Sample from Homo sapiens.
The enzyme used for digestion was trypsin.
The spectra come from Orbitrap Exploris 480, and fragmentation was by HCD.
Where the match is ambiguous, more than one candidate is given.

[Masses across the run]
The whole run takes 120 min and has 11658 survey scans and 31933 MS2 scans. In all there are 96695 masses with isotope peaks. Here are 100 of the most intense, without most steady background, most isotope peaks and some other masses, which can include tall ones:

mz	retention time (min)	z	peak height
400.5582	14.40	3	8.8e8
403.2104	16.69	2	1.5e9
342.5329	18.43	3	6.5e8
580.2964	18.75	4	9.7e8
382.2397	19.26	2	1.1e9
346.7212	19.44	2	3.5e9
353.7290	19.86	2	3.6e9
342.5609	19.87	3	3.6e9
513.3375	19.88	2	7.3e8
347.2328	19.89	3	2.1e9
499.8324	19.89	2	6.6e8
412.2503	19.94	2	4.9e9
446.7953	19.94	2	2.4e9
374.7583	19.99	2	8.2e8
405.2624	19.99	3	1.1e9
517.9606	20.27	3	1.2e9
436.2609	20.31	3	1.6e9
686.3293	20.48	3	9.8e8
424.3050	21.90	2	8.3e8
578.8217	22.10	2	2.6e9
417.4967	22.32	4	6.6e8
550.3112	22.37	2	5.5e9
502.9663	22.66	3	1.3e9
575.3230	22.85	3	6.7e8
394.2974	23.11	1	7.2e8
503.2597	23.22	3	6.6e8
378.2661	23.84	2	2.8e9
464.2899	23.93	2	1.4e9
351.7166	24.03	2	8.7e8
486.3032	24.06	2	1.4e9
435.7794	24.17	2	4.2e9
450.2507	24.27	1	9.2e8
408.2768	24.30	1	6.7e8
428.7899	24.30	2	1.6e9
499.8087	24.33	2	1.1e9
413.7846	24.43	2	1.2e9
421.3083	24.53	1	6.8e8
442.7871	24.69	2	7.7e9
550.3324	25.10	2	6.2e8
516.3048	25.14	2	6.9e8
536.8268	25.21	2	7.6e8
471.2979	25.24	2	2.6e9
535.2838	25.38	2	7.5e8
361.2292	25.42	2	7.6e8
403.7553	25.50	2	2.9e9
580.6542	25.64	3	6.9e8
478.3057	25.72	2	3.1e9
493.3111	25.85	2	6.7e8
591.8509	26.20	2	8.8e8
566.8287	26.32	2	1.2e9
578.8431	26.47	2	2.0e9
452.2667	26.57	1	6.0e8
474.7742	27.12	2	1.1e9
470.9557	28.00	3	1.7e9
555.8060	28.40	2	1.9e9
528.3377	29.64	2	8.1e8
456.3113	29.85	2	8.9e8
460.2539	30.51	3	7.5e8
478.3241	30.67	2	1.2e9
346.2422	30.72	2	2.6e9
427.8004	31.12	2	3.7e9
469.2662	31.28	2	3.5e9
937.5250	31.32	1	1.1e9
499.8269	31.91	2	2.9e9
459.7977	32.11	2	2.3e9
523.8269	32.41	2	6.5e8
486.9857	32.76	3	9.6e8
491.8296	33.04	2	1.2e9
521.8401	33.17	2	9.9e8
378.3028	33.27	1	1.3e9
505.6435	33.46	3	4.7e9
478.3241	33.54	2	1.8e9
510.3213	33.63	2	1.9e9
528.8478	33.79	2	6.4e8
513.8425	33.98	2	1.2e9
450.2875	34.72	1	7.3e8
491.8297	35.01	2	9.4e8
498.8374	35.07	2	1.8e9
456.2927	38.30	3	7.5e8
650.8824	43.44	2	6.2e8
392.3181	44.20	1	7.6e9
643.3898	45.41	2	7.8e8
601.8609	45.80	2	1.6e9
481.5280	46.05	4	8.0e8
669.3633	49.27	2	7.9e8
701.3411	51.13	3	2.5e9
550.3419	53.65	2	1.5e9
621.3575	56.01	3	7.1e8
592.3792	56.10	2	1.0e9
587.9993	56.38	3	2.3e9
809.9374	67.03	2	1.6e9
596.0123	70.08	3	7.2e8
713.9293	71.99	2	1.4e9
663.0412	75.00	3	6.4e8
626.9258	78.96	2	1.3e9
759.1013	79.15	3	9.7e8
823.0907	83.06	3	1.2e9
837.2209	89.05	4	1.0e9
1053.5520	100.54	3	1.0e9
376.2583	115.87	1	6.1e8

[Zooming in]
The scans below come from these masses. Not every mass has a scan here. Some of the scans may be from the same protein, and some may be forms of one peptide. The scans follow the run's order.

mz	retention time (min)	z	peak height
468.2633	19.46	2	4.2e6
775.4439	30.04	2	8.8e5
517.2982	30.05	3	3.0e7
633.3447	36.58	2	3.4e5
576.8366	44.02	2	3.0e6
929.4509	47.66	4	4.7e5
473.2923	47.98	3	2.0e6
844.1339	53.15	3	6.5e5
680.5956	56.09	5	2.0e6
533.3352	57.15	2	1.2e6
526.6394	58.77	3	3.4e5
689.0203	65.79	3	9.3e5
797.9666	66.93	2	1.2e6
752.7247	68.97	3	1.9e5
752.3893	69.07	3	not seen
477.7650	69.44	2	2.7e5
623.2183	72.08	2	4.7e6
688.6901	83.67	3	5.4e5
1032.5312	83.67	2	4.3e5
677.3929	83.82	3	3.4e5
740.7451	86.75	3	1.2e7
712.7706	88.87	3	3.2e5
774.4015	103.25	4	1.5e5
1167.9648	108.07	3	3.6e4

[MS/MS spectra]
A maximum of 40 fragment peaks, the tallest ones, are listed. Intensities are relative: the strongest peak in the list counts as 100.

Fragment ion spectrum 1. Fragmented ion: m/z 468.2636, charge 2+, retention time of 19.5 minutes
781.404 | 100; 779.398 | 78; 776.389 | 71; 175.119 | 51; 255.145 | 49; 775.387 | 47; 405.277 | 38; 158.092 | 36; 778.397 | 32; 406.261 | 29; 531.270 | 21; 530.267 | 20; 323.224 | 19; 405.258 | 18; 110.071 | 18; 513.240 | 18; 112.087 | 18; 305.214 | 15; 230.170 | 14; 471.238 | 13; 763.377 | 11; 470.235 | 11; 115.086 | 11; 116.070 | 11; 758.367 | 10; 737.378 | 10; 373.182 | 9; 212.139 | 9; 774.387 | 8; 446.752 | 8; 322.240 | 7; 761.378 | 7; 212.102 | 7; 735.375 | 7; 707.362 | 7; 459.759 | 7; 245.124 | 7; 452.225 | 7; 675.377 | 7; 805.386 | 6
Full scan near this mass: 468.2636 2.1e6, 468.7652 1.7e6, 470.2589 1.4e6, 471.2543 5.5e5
Assignment: [TMTpro]-TPGGGSR - 30%
Peaks accounted for:
immonium R-NH3 112.09
y(1)-NH3 158.09
y(1) 175.12
y(2)-NH3 245.12
intact tag 305.21
b(1) 406.26
precursor-NH3^2 459.76
y(6)-NH3 513.24
y(6) 530.27

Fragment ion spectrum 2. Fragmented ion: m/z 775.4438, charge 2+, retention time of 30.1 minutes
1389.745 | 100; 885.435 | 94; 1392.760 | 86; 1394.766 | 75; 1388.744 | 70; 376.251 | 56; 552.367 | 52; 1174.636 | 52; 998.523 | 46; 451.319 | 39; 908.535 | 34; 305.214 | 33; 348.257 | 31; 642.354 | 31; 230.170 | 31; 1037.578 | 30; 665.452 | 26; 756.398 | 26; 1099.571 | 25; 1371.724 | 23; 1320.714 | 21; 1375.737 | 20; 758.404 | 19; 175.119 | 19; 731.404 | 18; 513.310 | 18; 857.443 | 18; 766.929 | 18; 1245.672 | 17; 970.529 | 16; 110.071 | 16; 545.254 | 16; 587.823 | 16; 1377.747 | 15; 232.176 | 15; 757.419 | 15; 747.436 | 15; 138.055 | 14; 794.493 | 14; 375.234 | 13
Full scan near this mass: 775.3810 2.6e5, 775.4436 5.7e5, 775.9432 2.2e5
Assignment: [TMTpro]-AHENEITK[TMTpro] - 99%
Peaks accounted for:
immonium H 110.07
intact tag 305.21
a(1) 348.26
b(1) 376.25
y(1) 451.32
b(2) 513.31
y(2) 552.37
y(7)^2 587.82
b(3) 642.35
y(3) 665.45
b(4) 756.40
precursor-NH3^2 766.93
y(4) 794.49
a(5) 857.44
b(5) 885.44
y(5) 908.54
a(6) 970.53
b(6) 998.52
y(6) 1037.58
b(7) 1099.57
y(7) 1174.64

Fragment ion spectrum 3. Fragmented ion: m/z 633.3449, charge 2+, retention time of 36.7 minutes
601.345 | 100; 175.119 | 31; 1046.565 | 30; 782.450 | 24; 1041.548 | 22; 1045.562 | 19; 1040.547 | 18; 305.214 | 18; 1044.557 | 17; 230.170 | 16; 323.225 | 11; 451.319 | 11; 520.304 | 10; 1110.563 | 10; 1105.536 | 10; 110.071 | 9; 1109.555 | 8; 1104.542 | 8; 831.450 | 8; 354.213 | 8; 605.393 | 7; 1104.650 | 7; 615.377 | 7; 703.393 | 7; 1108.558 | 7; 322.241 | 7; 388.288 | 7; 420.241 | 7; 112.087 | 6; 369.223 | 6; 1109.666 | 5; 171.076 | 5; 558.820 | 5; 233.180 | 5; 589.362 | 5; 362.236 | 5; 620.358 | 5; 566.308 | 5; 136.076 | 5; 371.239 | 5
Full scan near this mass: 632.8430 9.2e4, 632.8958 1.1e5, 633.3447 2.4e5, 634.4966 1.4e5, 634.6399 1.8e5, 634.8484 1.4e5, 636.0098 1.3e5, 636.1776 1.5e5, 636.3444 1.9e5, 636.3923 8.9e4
Assignment: [TMTpro]-DSLM[Oxidation]QPVR - 90%
Peaks accounted for:
immonium R-NH3 112.09
y(1) 175.12
intact tag 305.21
y(3)-NH3 354.21
y(3) 371.24
b(1) 420.24
precursor-CH4SO^2 601.35
b(3) 620.36
b(4)-CH4SO 703.39
y(7)-CH4SO 782.45
b(5)-CH4SO 831.45

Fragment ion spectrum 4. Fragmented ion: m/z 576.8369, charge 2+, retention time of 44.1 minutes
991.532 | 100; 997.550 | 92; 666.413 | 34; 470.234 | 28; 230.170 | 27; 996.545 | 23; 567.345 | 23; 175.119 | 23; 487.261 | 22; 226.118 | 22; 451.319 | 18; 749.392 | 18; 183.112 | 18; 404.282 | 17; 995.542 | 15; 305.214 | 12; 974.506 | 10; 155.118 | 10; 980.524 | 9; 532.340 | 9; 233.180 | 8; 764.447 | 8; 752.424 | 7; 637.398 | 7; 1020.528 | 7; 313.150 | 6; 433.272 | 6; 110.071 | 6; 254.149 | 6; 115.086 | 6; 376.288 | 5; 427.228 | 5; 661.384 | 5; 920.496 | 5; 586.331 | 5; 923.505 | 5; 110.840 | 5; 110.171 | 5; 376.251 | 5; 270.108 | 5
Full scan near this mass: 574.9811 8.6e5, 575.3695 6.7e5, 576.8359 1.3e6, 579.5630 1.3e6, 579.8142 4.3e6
Assignment: [TMTpro]-VYVPQSR - 90%
Peaks accounted for:
y(1) 175.12
intact tag 305.21
int. PQS 313.15
a(1) 376.29
b(1) 404.28
y(4)-NH3 470.23
y(4) 487.26
b(2) 567.35
y(5) 586.33
b(3) 666.41
y(6) 749.39

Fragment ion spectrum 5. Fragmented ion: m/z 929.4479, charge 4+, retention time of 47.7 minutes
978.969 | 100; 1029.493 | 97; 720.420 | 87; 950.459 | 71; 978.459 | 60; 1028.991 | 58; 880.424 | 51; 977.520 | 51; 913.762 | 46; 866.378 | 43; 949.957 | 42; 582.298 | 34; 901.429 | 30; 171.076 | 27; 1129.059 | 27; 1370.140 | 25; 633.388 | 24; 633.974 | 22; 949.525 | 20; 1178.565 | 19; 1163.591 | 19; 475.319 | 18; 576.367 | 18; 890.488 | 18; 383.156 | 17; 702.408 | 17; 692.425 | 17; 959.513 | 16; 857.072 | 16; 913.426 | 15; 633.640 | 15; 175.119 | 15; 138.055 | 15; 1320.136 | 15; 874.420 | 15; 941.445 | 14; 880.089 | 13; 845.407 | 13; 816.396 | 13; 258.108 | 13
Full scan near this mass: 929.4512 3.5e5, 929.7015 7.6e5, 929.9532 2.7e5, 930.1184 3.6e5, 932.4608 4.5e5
Assignment: unknown

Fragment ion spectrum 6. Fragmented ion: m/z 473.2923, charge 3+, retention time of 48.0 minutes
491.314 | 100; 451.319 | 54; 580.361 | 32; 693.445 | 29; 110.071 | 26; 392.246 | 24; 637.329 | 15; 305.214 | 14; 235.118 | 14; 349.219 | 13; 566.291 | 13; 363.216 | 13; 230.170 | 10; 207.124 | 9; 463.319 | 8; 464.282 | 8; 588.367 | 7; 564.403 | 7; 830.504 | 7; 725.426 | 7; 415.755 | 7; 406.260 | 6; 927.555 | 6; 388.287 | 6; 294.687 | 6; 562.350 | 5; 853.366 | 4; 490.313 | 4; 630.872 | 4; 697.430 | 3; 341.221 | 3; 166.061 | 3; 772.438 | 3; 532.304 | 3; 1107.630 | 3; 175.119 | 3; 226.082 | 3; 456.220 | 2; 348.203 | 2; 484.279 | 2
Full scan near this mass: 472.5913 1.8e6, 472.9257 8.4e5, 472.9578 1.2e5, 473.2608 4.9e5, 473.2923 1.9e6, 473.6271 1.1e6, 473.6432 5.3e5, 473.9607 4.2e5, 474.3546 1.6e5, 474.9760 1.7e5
Assignment: [TMTpro]-SVPHLQ[Deamidated]K[TMTpro] - 99%
Peaks accounted for:
immonium H 110.07
int. PH-CO 207.12
int. PH 235.12
intact tag 305.21
int. PHL 348.20
b(4)^2 363.22
b(1) 392.25
y(4)^2 415.76
y(1) 451.32
a(2) 463.32
y(5)^2 464.28
b(6)^2 484.28
b(2) 491.31
y(2)-H2O 562.35
y(2) 580.36
b(3) 588.37
y(3) 693.45
a(4) 697.43
b(4) 725.43
y(4) 830.50
y(5) 927.56

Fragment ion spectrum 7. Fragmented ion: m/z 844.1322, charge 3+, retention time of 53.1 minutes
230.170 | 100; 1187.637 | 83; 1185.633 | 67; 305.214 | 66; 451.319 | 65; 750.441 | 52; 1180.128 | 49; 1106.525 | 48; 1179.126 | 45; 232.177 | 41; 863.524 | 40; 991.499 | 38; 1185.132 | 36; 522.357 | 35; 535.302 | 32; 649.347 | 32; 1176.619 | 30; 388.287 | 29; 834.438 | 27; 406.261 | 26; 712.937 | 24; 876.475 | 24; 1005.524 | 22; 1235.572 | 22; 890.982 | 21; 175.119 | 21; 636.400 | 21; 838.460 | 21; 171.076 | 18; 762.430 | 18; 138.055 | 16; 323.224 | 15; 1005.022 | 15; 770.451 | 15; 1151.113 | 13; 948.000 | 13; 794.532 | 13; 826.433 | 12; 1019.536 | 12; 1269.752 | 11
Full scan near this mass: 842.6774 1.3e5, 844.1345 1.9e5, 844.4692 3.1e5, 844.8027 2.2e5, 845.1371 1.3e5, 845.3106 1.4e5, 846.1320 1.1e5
Assignment: [TMTpro]-TENLNDDEK[TMTpro]LNNAK[TMTpro] - 99%
Peaks accounted for:
intact tag 305.21
b(1) 406.26
y(1) 451.32
y(2) 522.36
b(2) 535.30
y(3) 636.40
b(3) 649.35
y(7)^2 712.94
y(4) 750.44
b(4) 762.43
y(8)^2 770.45
b(9)^2 834.44
precursor-NH3^3 838.46
y(5) 863.52
b(5) 876.48
b(10)^2 890.98
b(11)^2 948.00
b(6) 991.50
b(12)^2 1005.02
b(12)^2 13C 1005.52
b(7) 1106.53
b(8) 1235.57

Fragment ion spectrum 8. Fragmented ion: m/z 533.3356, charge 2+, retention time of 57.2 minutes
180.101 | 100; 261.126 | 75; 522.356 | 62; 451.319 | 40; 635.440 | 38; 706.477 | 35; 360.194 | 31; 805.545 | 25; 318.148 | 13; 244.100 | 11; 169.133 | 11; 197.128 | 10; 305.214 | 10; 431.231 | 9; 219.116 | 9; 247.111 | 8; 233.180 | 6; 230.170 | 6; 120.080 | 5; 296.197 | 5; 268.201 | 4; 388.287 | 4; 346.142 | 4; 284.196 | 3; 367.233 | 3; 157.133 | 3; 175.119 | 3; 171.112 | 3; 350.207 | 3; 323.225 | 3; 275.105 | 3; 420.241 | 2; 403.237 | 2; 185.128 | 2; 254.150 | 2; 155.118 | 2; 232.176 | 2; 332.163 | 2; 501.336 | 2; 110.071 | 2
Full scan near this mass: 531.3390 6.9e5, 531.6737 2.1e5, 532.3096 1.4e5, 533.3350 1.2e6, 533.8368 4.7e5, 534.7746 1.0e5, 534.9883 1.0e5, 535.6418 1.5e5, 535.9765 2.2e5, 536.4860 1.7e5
Assignment: LM[Oxidation]VALAK[TMTpro] - 99%
Peaks accounted for:
int. AL-CO 157.13
int. VA 171.11
int. AL 185.13
b(2)-CH4SO 197.13
int. M[Oxidation]V-CO 219.12
int. M[Oxidation]V 247.11
b(2) 261.13
int. VAL 284.20
b(3)-CH4SO 296.20
intact tag 305.21
int. M[Oxidation]VA 318.15
b(3) 360.19
b(4)-CH4SO 367.23
a(4) 403.24
b(4) 431.23
y(1) 451.32
precursor-CH4SO^2 501.34
y(2) 522.36
y(3) 635.44
y(4) 706.48
y(5) 805.55

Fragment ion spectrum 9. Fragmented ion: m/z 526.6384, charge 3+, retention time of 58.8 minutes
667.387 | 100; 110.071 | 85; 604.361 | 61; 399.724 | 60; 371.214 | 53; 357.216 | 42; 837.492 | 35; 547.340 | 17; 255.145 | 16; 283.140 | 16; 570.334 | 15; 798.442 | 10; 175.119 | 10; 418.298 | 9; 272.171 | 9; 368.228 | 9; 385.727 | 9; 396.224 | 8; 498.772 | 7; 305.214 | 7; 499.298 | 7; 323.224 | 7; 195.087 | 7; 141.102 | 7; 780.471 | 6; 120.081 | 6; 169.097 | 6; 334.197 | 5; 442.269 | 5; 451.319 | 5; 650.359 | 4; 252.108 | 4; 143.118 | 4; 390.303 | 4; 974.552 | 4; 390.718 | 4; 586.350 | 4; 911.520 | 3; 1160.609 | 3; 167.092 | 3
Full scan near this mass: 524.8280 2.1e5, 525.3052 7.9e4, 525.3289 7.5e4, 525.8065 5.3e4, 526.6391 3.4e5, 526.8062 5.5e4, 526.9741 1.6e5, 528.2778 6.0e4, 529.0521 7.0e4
Assignment: [TMTpro]-LEGHGLPANLPR - 99%
Peaks accounted for:
immonium H 110.07
int. PA-CO 141.10
int. GH-CO 167.09
int. PA 169.10
y(1) 175.12
int. GH 195.09
int. GHG 252.11
y(2)-NH3 255.15
y(2) 272.17
int. PAN 283.14
intact tag 305.21
y(6)^2 334.20
y(3)-NH3 368.23
b(4)^2 371.21
a(1) 390.30
b(5)-H2O^2 390.72
int. LPAN 396.22
b(5)^2 399.72
b(1) 418.30
y(4) 499.30
b(2) 547.34
y(5) 570.33
b(3)-H2O 586.35
b(3) 604.36
y(6)-NH3 650.36
y(6) 667.39
y(7) 780.47
b(5) 798.44
y(8) 837.49
b(6) 911.52
y(9) 974.55
y(11) 1160.61

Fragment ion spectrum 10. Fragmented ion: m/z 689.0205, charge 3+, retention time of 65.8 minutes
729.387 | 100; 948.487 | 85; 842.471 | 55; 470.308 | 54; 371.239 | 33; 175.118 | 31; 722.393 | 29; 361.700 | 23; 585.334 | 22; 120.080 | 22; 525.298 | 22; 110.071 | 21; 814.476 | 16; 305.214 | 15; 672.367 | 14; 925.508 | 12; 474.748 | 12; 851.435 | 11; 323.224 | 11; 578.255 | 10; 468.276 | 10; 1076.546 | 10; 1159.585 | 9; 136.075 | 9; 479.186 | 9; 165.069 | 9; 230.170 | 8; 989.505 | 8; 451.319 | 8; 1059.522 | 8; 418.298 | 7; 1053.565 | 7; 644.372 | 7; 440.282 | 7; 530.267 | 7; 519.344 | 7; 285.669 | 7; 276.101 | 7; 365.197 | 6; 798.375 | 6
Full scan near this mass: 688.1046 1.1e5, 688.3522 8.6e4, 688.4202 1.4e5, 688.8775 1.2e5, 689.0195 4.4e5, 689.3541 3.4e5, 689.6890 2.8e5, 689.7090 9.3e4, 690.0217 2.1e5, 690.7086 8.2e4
Assignment: [TMTpro]-YGFGLM[Oxidation]QPEHDVPVR - 99%
Peaks accounted for:
immonium H 110.07
immonium F 120.08
immonium Y 136.08
y(1) 175.12
int. M[Oxidation]Q 276.10
intact tag 305.21
y(6)^2 361.70
y(3) 371.24
a(1) 440.28
b(1) 468.28
y(4) 470.31
y(8)^2 474.75
int. PEHD 479.19
b(2) 525.30
y(9)-NH3^2 530.27
int. PEHDV 578.26
y(5) 585.33
a(3) 644.37
b(3) 672.37
y(6) 722.39
b(4) 729.39
b(11)^2 798.38
a(5) 814.48
b(5) 842.47
y(7) 851.44
b(6)-CH4SO 925.51
y(8) 948.49
b(6) 989.51
b(7)-CH4SO 1053.57
y(9)-NH3 1059.52
y(9) 1076.55
y(10)-CH4SO 1159.59

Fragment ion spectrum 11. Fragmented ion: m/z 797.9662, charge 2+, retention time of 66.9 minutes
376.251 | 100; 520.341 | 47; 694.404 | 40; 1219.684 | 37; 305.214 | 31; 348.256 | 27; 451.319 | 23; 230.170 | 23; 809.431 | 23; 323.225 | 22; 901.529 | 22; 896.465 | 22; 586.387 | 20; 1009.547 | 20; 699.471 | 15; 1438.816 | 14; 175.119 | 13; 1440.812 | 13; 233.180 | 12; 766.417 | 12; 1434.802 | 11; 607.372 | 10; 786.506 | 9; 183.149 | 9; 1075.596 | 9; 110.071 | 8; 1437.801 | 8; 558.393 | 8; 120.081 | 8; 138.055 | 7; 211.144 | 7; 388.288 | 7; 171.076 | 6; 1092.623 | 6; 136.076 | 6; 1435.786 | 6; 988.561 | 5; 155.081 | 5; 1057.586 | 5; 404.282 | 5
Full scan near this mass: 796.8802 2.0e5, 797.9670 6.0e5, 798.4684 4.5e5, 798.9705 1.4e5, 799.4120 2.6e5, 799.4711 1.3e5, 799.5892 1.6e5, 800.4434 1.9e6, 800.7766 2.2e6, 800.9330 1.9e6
Assignment: no confident match

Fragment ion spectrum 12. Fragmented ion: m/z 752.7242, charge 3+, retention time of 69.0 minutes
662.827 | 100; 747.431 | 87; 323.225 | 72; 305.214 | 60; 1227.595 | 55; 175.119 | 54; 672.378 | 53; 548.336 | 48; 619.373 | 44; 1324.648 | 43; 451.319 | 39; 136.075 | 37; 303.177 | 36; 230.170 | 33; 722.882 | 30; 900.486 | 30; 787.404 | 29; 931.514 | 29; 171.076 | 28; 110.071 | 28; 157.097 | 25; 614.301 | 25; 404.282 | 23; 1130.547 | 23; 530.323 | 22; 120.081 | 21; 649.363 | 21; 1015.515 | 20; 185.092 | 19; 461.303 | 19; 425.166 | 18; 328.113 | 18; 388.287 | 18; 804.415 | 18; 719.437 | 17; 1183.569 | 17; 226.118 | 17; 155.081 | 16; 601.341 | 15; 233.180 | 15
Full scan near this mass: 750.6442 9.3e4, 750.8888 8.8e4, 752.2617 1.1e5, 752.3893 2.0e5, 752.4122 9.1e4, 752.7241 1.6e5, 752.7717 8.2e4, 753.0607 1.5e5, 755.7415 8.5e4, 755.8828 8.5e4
Assignment: [TMTpro]-VGSAQPSPPDDLDAGGLAQR as its M+1 isotope - 99%
Peaks accounted for:
int. PS-CO 157.10
y(1) 175.12
int. PS 185.09
int. QP 226.12
y(2) 303.18
intact tag 305.21
int. PDD 328.11
b(1) 404.28
int. PPDD 425.17
b(2) 461.30
b(3)-H2O 530.32
b(3) 548.34
y(6) 601.34
y(12)^2 614.30
b(4) 619.37
y(13)^2 662.83
y(7) 672.38
a(5) 719.44
b(5) 747.43
y(8) 787.40
y(9) 900.49
b(7) 931.51
y(10) 1015.52
y(11) 1130.55
y(12) 1227.60
y(13) 1324.65

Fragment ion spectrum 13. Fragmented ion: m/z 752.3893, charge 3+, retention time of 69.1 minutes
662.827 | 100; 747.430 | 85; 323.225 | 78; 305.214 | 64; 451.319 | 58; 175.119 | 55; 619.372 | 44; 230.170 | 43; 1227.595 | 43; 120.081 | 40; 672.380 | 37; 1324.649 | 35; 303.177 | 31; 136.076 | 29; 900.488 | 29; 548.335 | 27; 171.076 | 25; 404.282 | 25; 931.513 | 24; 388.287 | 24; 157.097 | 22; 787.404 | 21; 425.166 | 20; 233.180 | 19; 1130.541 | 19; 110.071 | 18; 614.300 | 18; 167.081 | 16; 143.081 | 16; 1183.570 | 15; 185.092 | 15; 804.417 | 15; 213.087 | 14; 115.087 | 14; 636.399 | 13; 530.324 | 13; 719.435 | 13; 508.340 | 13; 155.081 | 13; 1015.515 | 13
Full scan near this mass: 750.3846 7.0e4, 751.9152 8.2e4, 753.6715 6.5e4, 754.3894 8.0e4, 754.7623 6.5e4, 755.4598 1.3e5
Assignment: [TMTpro]-VGSAQPSPPDDLDAGGLAQR - 99%
Peaks accounted for:
int. PS-CO 157.10
int. PS-H2O 167.08
y(1) 175.12
int. PS 185.09
int. PD 213.09
y(2) 303.18
intact tag 305.21
b(1) 404.28
int. PPDD 425.17
b(3)-H2O 530.32
b(3) 548.34
y(12)^2 614.30
b(4) 619.37
y(13)^2 662.83
y(7) 672.38
a(5) 719.44
b(5) 747.43
y(8) 787.40
y(9) 900.49
b(7) 931.51
y(10) 1015.52
y(11) 1130.54
y(12) 1227.60
y(13) 1324.65

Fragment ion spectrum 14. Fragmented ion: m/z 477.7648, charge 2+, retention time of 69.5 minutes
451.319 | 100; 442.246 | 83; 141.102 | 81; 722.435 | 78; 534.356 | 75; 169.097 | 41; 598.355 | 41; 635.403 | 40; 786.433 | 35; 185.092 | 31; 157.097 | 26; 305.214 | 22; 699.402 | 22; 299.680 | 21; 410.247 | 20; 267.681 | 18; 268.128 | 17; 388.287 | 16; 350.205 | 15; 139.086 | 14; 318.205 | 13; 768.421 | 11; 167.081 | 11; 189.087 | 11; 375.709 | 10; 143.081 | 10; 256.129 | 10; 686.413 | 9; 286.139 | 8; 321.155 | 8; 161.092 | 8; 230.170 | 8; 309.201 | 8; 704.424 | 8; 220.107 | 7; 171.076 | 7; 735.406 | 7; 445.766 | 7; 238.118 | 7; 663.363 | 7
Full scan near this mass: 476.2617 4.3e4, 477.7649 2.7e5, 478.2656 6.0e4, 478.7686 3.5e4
Assignment: unassigned

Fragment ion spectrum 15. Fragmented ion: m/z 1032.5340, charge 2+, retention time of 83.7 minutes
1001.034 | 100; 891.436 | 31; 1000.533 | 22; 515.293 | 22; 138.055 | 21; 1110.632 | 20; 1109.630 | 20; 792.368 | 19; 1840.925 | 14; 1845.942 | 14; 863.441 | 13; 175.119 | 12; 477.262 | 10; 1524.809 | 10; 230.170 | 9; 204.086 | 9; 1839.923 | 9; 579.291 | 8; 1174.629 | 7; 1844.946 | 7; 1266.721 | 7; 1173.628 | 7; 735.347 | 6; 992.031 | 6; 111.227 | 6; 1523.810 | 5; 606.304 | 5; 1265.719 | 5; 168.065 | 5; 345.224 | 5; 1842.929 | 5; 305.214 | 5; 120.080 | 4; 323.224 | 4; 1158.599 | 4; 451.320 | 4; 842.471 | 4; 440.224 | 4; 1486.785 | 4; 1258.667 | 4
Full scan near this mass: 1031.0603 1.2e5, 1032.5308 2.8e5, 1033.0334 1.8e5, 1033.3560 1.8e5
Assignment: [TMTpro]-GDEEGVPAVVIDM[Oxidation]SGLR - 99%
Peaks accounted for:
y(1) 175.12
intact tag 305.21
y(3) 345.22
b(2) 477.26
y(5)-CH4SO 515.29
y(5) 579.29
b(3) 606.30
b(4) 735.35
b(5) 792.37
y(8)-CH4SO 842.47
a(6) 863.44
b(6) 891.44
precursor-CH4SO^2 1000.53
y(11)-CH4SO 1109.63
y(11)-CH4SO 13C 1110.63
b(9) 1158.60
y(11) 1173.63
y(11) 13C 1174.63
y(13)-CH4SO 1265.72
y(13)-CH4SO 13C 1266.72
y(15)-CH4SO 1523.81
y(15)-CH4SO 13C 1524.81

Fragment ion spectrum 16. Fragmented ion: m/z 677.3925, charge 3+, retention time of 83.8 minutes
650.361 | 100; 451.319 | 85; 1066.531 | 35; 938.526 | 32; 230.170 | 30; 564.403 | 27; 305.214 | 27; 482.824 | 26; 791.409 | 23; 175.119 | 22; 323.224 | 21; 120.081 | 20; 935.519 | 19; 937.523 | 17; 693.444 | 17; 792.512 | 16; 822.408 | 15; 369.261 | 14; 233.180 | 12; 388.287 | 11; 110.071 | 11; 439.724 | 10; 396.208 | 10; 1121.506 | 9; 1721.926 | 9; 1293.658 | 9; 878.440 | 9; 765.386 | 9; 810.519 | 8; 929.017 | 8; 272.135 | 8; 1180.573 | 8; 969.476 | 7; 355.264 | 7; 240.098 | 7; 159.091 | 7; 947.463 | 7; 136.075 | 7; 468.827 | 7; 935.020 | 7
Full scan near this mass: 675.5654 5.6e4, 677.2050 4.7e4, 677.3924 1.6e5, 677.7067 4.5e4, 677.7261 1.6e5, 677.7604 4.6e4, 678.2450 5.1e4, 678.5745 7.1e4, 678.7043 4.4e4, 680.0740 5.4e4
Assignment: [TMTpro]-K[TMTpro]LNPFGN[Deamidated]TFLNR - 99%
Peaks accounted for:
immonium F 120.08
y(1) 175.12
y(2)-NH3 272.14
intact tag 305.21
b(1)^2 369.26
b(3)^2 482.82
y(5) 650.36
y(6) 765.39
y(7) 822.41
y(8) 969.48
y(9) 1066.53
y(10) 1180.57
y(11) 1293.66

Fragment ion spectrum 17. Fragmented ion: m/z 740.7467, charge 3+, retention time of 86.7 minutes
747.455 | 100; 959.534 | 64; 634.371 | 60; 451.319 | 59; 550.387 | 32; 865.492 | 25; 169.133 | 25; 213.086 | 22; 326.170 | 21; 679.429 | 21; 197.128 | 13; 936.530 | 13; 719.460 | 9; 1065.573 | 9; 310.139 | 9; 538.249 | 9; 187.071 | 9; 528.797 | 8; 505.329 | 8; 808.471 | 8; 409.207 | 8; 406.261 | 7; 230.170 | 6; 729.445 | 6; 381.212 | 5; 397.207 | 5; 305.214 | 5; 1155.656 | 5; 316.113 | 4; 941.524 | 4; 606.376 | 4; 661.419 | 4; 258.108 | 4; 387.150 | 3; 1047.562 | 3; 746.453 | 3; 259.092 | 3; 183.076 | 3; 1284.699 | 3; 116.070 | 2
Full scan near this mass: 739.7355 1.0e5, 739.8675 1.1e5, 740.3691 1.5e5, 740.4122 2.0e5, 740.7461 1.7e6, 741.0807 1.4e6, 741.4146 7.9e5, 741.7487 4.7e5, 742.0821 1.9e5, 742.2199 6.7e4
Assignment: [TMTpro]-TVEIPDPVEAGEEVK[TMTpro] - 99%
Peaks accounted for:
int. PV-CO 169.13
int. GE 187.07
int. PV 197.13
int. PD 213.09
int. EAG 258.11
int. EE 259.09
intact tag 305.21
int. PDP 310.14
int. GEE 316.11
int. IPD 326.17
int. EAGE 387.15
int. PVEA 397.21
b(1) 406.26
int. PDPV 409.21
y(1) 451.32
b(2) 505.33
int. PDPVE 538.25
y(2) 550.39
a(3) 606.38
b(3) 634.37
y(3)-H2O 661.42
y(3) 679.43
a(4) 719.46
b(4)-H2O 729.45
b(4) 747.46
y(4) 808.47
y(5) 865.49
y(6) 936.53
b(6)-H2O 941.52
b(6) 959.53
y(7)-H2O 1047.56
y(7) 1065.57
b(8) 1155.66
b(9) 1284.70

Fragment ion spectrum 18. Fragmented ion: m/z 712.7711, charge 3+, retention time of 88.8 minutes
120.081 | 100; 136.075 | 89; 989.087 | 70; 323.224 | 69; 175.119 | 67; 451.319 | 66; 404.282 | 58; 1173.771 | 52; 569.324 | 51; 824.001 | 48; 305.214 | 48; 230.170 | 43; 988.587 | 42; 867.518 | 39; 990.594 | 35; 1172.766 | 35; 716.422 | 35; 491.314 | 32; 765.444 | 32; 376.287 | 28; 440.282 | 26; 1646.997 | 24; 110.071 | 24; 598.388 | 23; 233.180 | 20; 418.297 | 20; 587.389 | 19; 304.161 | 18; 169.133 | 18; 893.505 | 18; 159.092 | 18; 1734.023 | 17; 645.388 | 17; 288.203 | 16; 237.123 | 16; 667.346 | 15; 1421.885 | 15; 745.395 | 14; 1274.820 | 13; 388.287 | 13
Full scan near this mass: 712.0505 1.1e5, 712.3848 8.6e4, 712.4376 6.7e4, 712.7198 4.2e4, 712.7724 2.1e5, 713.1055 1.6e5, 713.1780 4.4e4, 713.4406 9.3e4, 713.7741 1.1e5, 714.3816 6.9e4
Assignment: [TMTpro]-VSPGAFTPLVK[TMTpro]LE[Methyl]R - 30%
Peaks accounted for:
immonium F 120.08
y(1) 175.12
intact tag 305.21
a(1) 376.29
b(1) 404.28
b(2) 491.31
b(4) 645.39
b(5) 716.42
y(7) 1172.77

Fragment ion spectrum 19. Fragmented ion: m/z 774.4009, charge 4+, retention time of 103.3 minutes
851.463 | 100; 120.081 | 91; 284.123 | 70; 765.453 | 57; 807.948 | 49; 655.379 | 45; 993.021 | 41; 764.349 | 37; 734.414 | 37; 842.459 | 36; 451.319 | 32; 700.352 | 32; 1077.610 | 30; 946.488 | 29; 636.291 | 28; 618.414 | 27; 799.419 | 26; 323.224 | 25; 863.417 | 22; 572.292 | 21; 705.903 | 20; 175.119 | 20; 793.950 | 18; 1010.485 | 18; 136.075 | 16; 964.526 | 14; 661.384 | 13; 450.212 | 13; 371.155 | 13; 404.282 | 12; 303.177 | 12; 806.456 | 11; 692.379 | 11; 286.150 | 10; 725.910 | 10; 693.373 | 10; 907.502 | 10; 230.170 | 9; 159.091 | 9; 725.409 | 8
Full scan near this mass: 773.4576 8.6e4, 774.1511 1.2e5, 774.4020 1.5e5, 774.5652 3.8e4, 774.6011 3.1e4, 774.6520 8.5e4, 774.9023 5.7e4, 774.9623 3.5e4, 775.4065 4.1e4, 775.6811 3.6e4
Assignment: none found

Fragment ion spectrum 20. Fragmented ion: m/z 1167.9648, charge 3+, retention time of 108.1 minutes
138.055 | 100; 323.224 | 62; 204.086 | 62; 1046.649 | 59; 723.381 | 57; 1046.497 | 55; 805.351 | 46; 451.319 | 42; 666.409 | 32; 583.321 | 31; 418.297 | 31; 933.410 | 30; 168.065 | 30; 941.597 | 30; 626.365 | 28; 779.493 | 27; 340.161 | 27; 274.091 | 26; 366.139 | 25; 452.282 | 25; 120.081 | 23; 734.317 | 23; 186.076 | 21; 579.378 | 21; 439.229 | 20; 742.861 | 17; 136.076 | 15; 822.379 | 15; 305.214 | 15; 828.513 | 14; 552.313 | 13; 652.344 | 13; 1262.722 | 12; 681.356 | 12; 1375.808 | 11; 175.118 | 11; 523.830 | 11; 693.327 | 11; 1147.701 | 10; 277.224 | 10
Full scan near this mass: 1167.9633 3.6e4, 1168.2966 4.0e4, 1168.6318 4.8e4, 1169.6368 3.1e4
Assignment: [TMTpro]-FMC[Trioxidation]AQLPNQVLESISIIDTPGILSGAK[TMTpro] - 90%
Peaks accounted for:
immonium F 120.08
intact tag 305.21
int. PNQ 340.16
int. PNQV 439.23
y(1) 451.32
b(1) 452.28
y(8)^2 523.83
int. PNQVL 552.31
y(3) 579.38
b(2) 583.32
y(4) 666.41
int. PNQVLE 681.36
b(3) 734.32
y(5) 779.49
b(4) 805.35
b(5) 933.41
b(6) 1046.50
y(8) 1046.65
y(9) 1147.70
y(10) 1262.72
y(11) 1375.81

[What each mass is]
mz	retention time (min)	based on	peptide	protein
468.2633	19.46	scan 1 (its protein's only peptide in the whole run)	[TMTpro]-TPGGGSR (only a guess)	EXOC5, if the peptide is right (rests on one peptide)
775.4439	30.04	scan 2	[TMTpro]-AHENEITK[TMTpro]	DCN
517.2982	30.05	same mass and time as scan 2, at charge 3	[TMTpro]-AHENEITK[TMTpro]	DCN
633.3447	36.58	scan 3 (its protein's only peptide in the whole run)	[TMTpro]-DSLM[Oxidation]QPVR	VPS4A (rests on one peptide)
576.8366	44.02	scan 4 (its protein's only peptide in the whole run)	[TMTpro]-VYVPQSR	CFHR3 (or a close relative) (rests on one peptide)
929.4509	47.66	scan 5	no label	-
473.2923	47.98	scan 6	[TMTpro]-SVPHLQ[Deamidated]K[TMTpro]	ANXA2 (or a close relative)
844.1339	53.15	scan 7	[TMTpro]-TENLNDDEK[TMTpro]LNNAK[TMTpro]	LCP1
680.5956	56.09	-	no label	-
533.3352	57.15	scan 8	LM[Oxidation]VALAK[TMTpro]	ANXA2 (or a close relative)
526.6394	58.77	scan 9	[TMTpro]-LEGHGLPANLPR	EHD2
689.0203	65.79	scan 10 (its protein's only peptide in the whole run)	[TMTpro]-YGFGLM[Oxidation]QPEHDVPVR	PTGIS (rests on one peptide)
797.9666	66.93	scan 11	no label	-
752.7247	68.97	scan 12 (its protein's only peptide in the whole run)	[TMTpro]-VGSAQPSPPDDLDAGGLAQR as its M+1 isotope	EHBP1L1 (rests on one peptide)
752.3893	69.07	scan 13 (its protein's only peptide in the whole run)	[TMTpro]-VGSAQPSPPDDLDAGGLAQR	EHBP1L1 (rests on one peptide)
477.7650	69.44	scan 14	no label	-
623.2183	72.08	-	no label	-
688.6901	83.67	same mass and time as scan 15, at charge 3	[TMTpro]-GDEEGVPAVVIDM[Oxidation]SGLR	LCP1
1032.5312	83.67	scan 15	[TMTpro]-GDEEGVPAVVIDM[Oxidation]SGLR	LCP1
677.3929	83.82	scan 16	[TMTpro]-K[TMTpro]LNPFGN[Deamidated]TFLNR	EHD2
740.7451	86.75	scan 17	[TMTpro]-TVEIPDPVEAGEEVK[TMTpro]	TGM2
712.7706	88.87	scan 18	[TMTpro]-VSPGAFTPLVK[TMTpro]LE[Methyl]R (only a guess)	DCN, if the peptide is right
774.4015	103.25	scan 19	no label	-
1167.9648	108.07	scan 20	[TMTpro]-FMC[Trioxidation]AQLPNQVLESISIIDTPGILSGAK[TMTpro]	EHD2

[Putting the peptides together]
- Scans 6 and 8: 2 peptides of Annexin A2 (ANXA2, P07355). These scans cover residues 170-176 and 221-227 of its 339 residues. Each could also come from a close relative.
- Scans 7 and 15: 2 peptides of Plastin-2 (LCP1, P13796). These scans cover residues 310-326 and 571-584 of its 627 residues.
- Scans 9, 16 and 20: 3 peptides of EH domain-containing protein 2 (EHD2, Q9NZN4). These scans cover residues 124-162 and 517-528 of its 543 residues.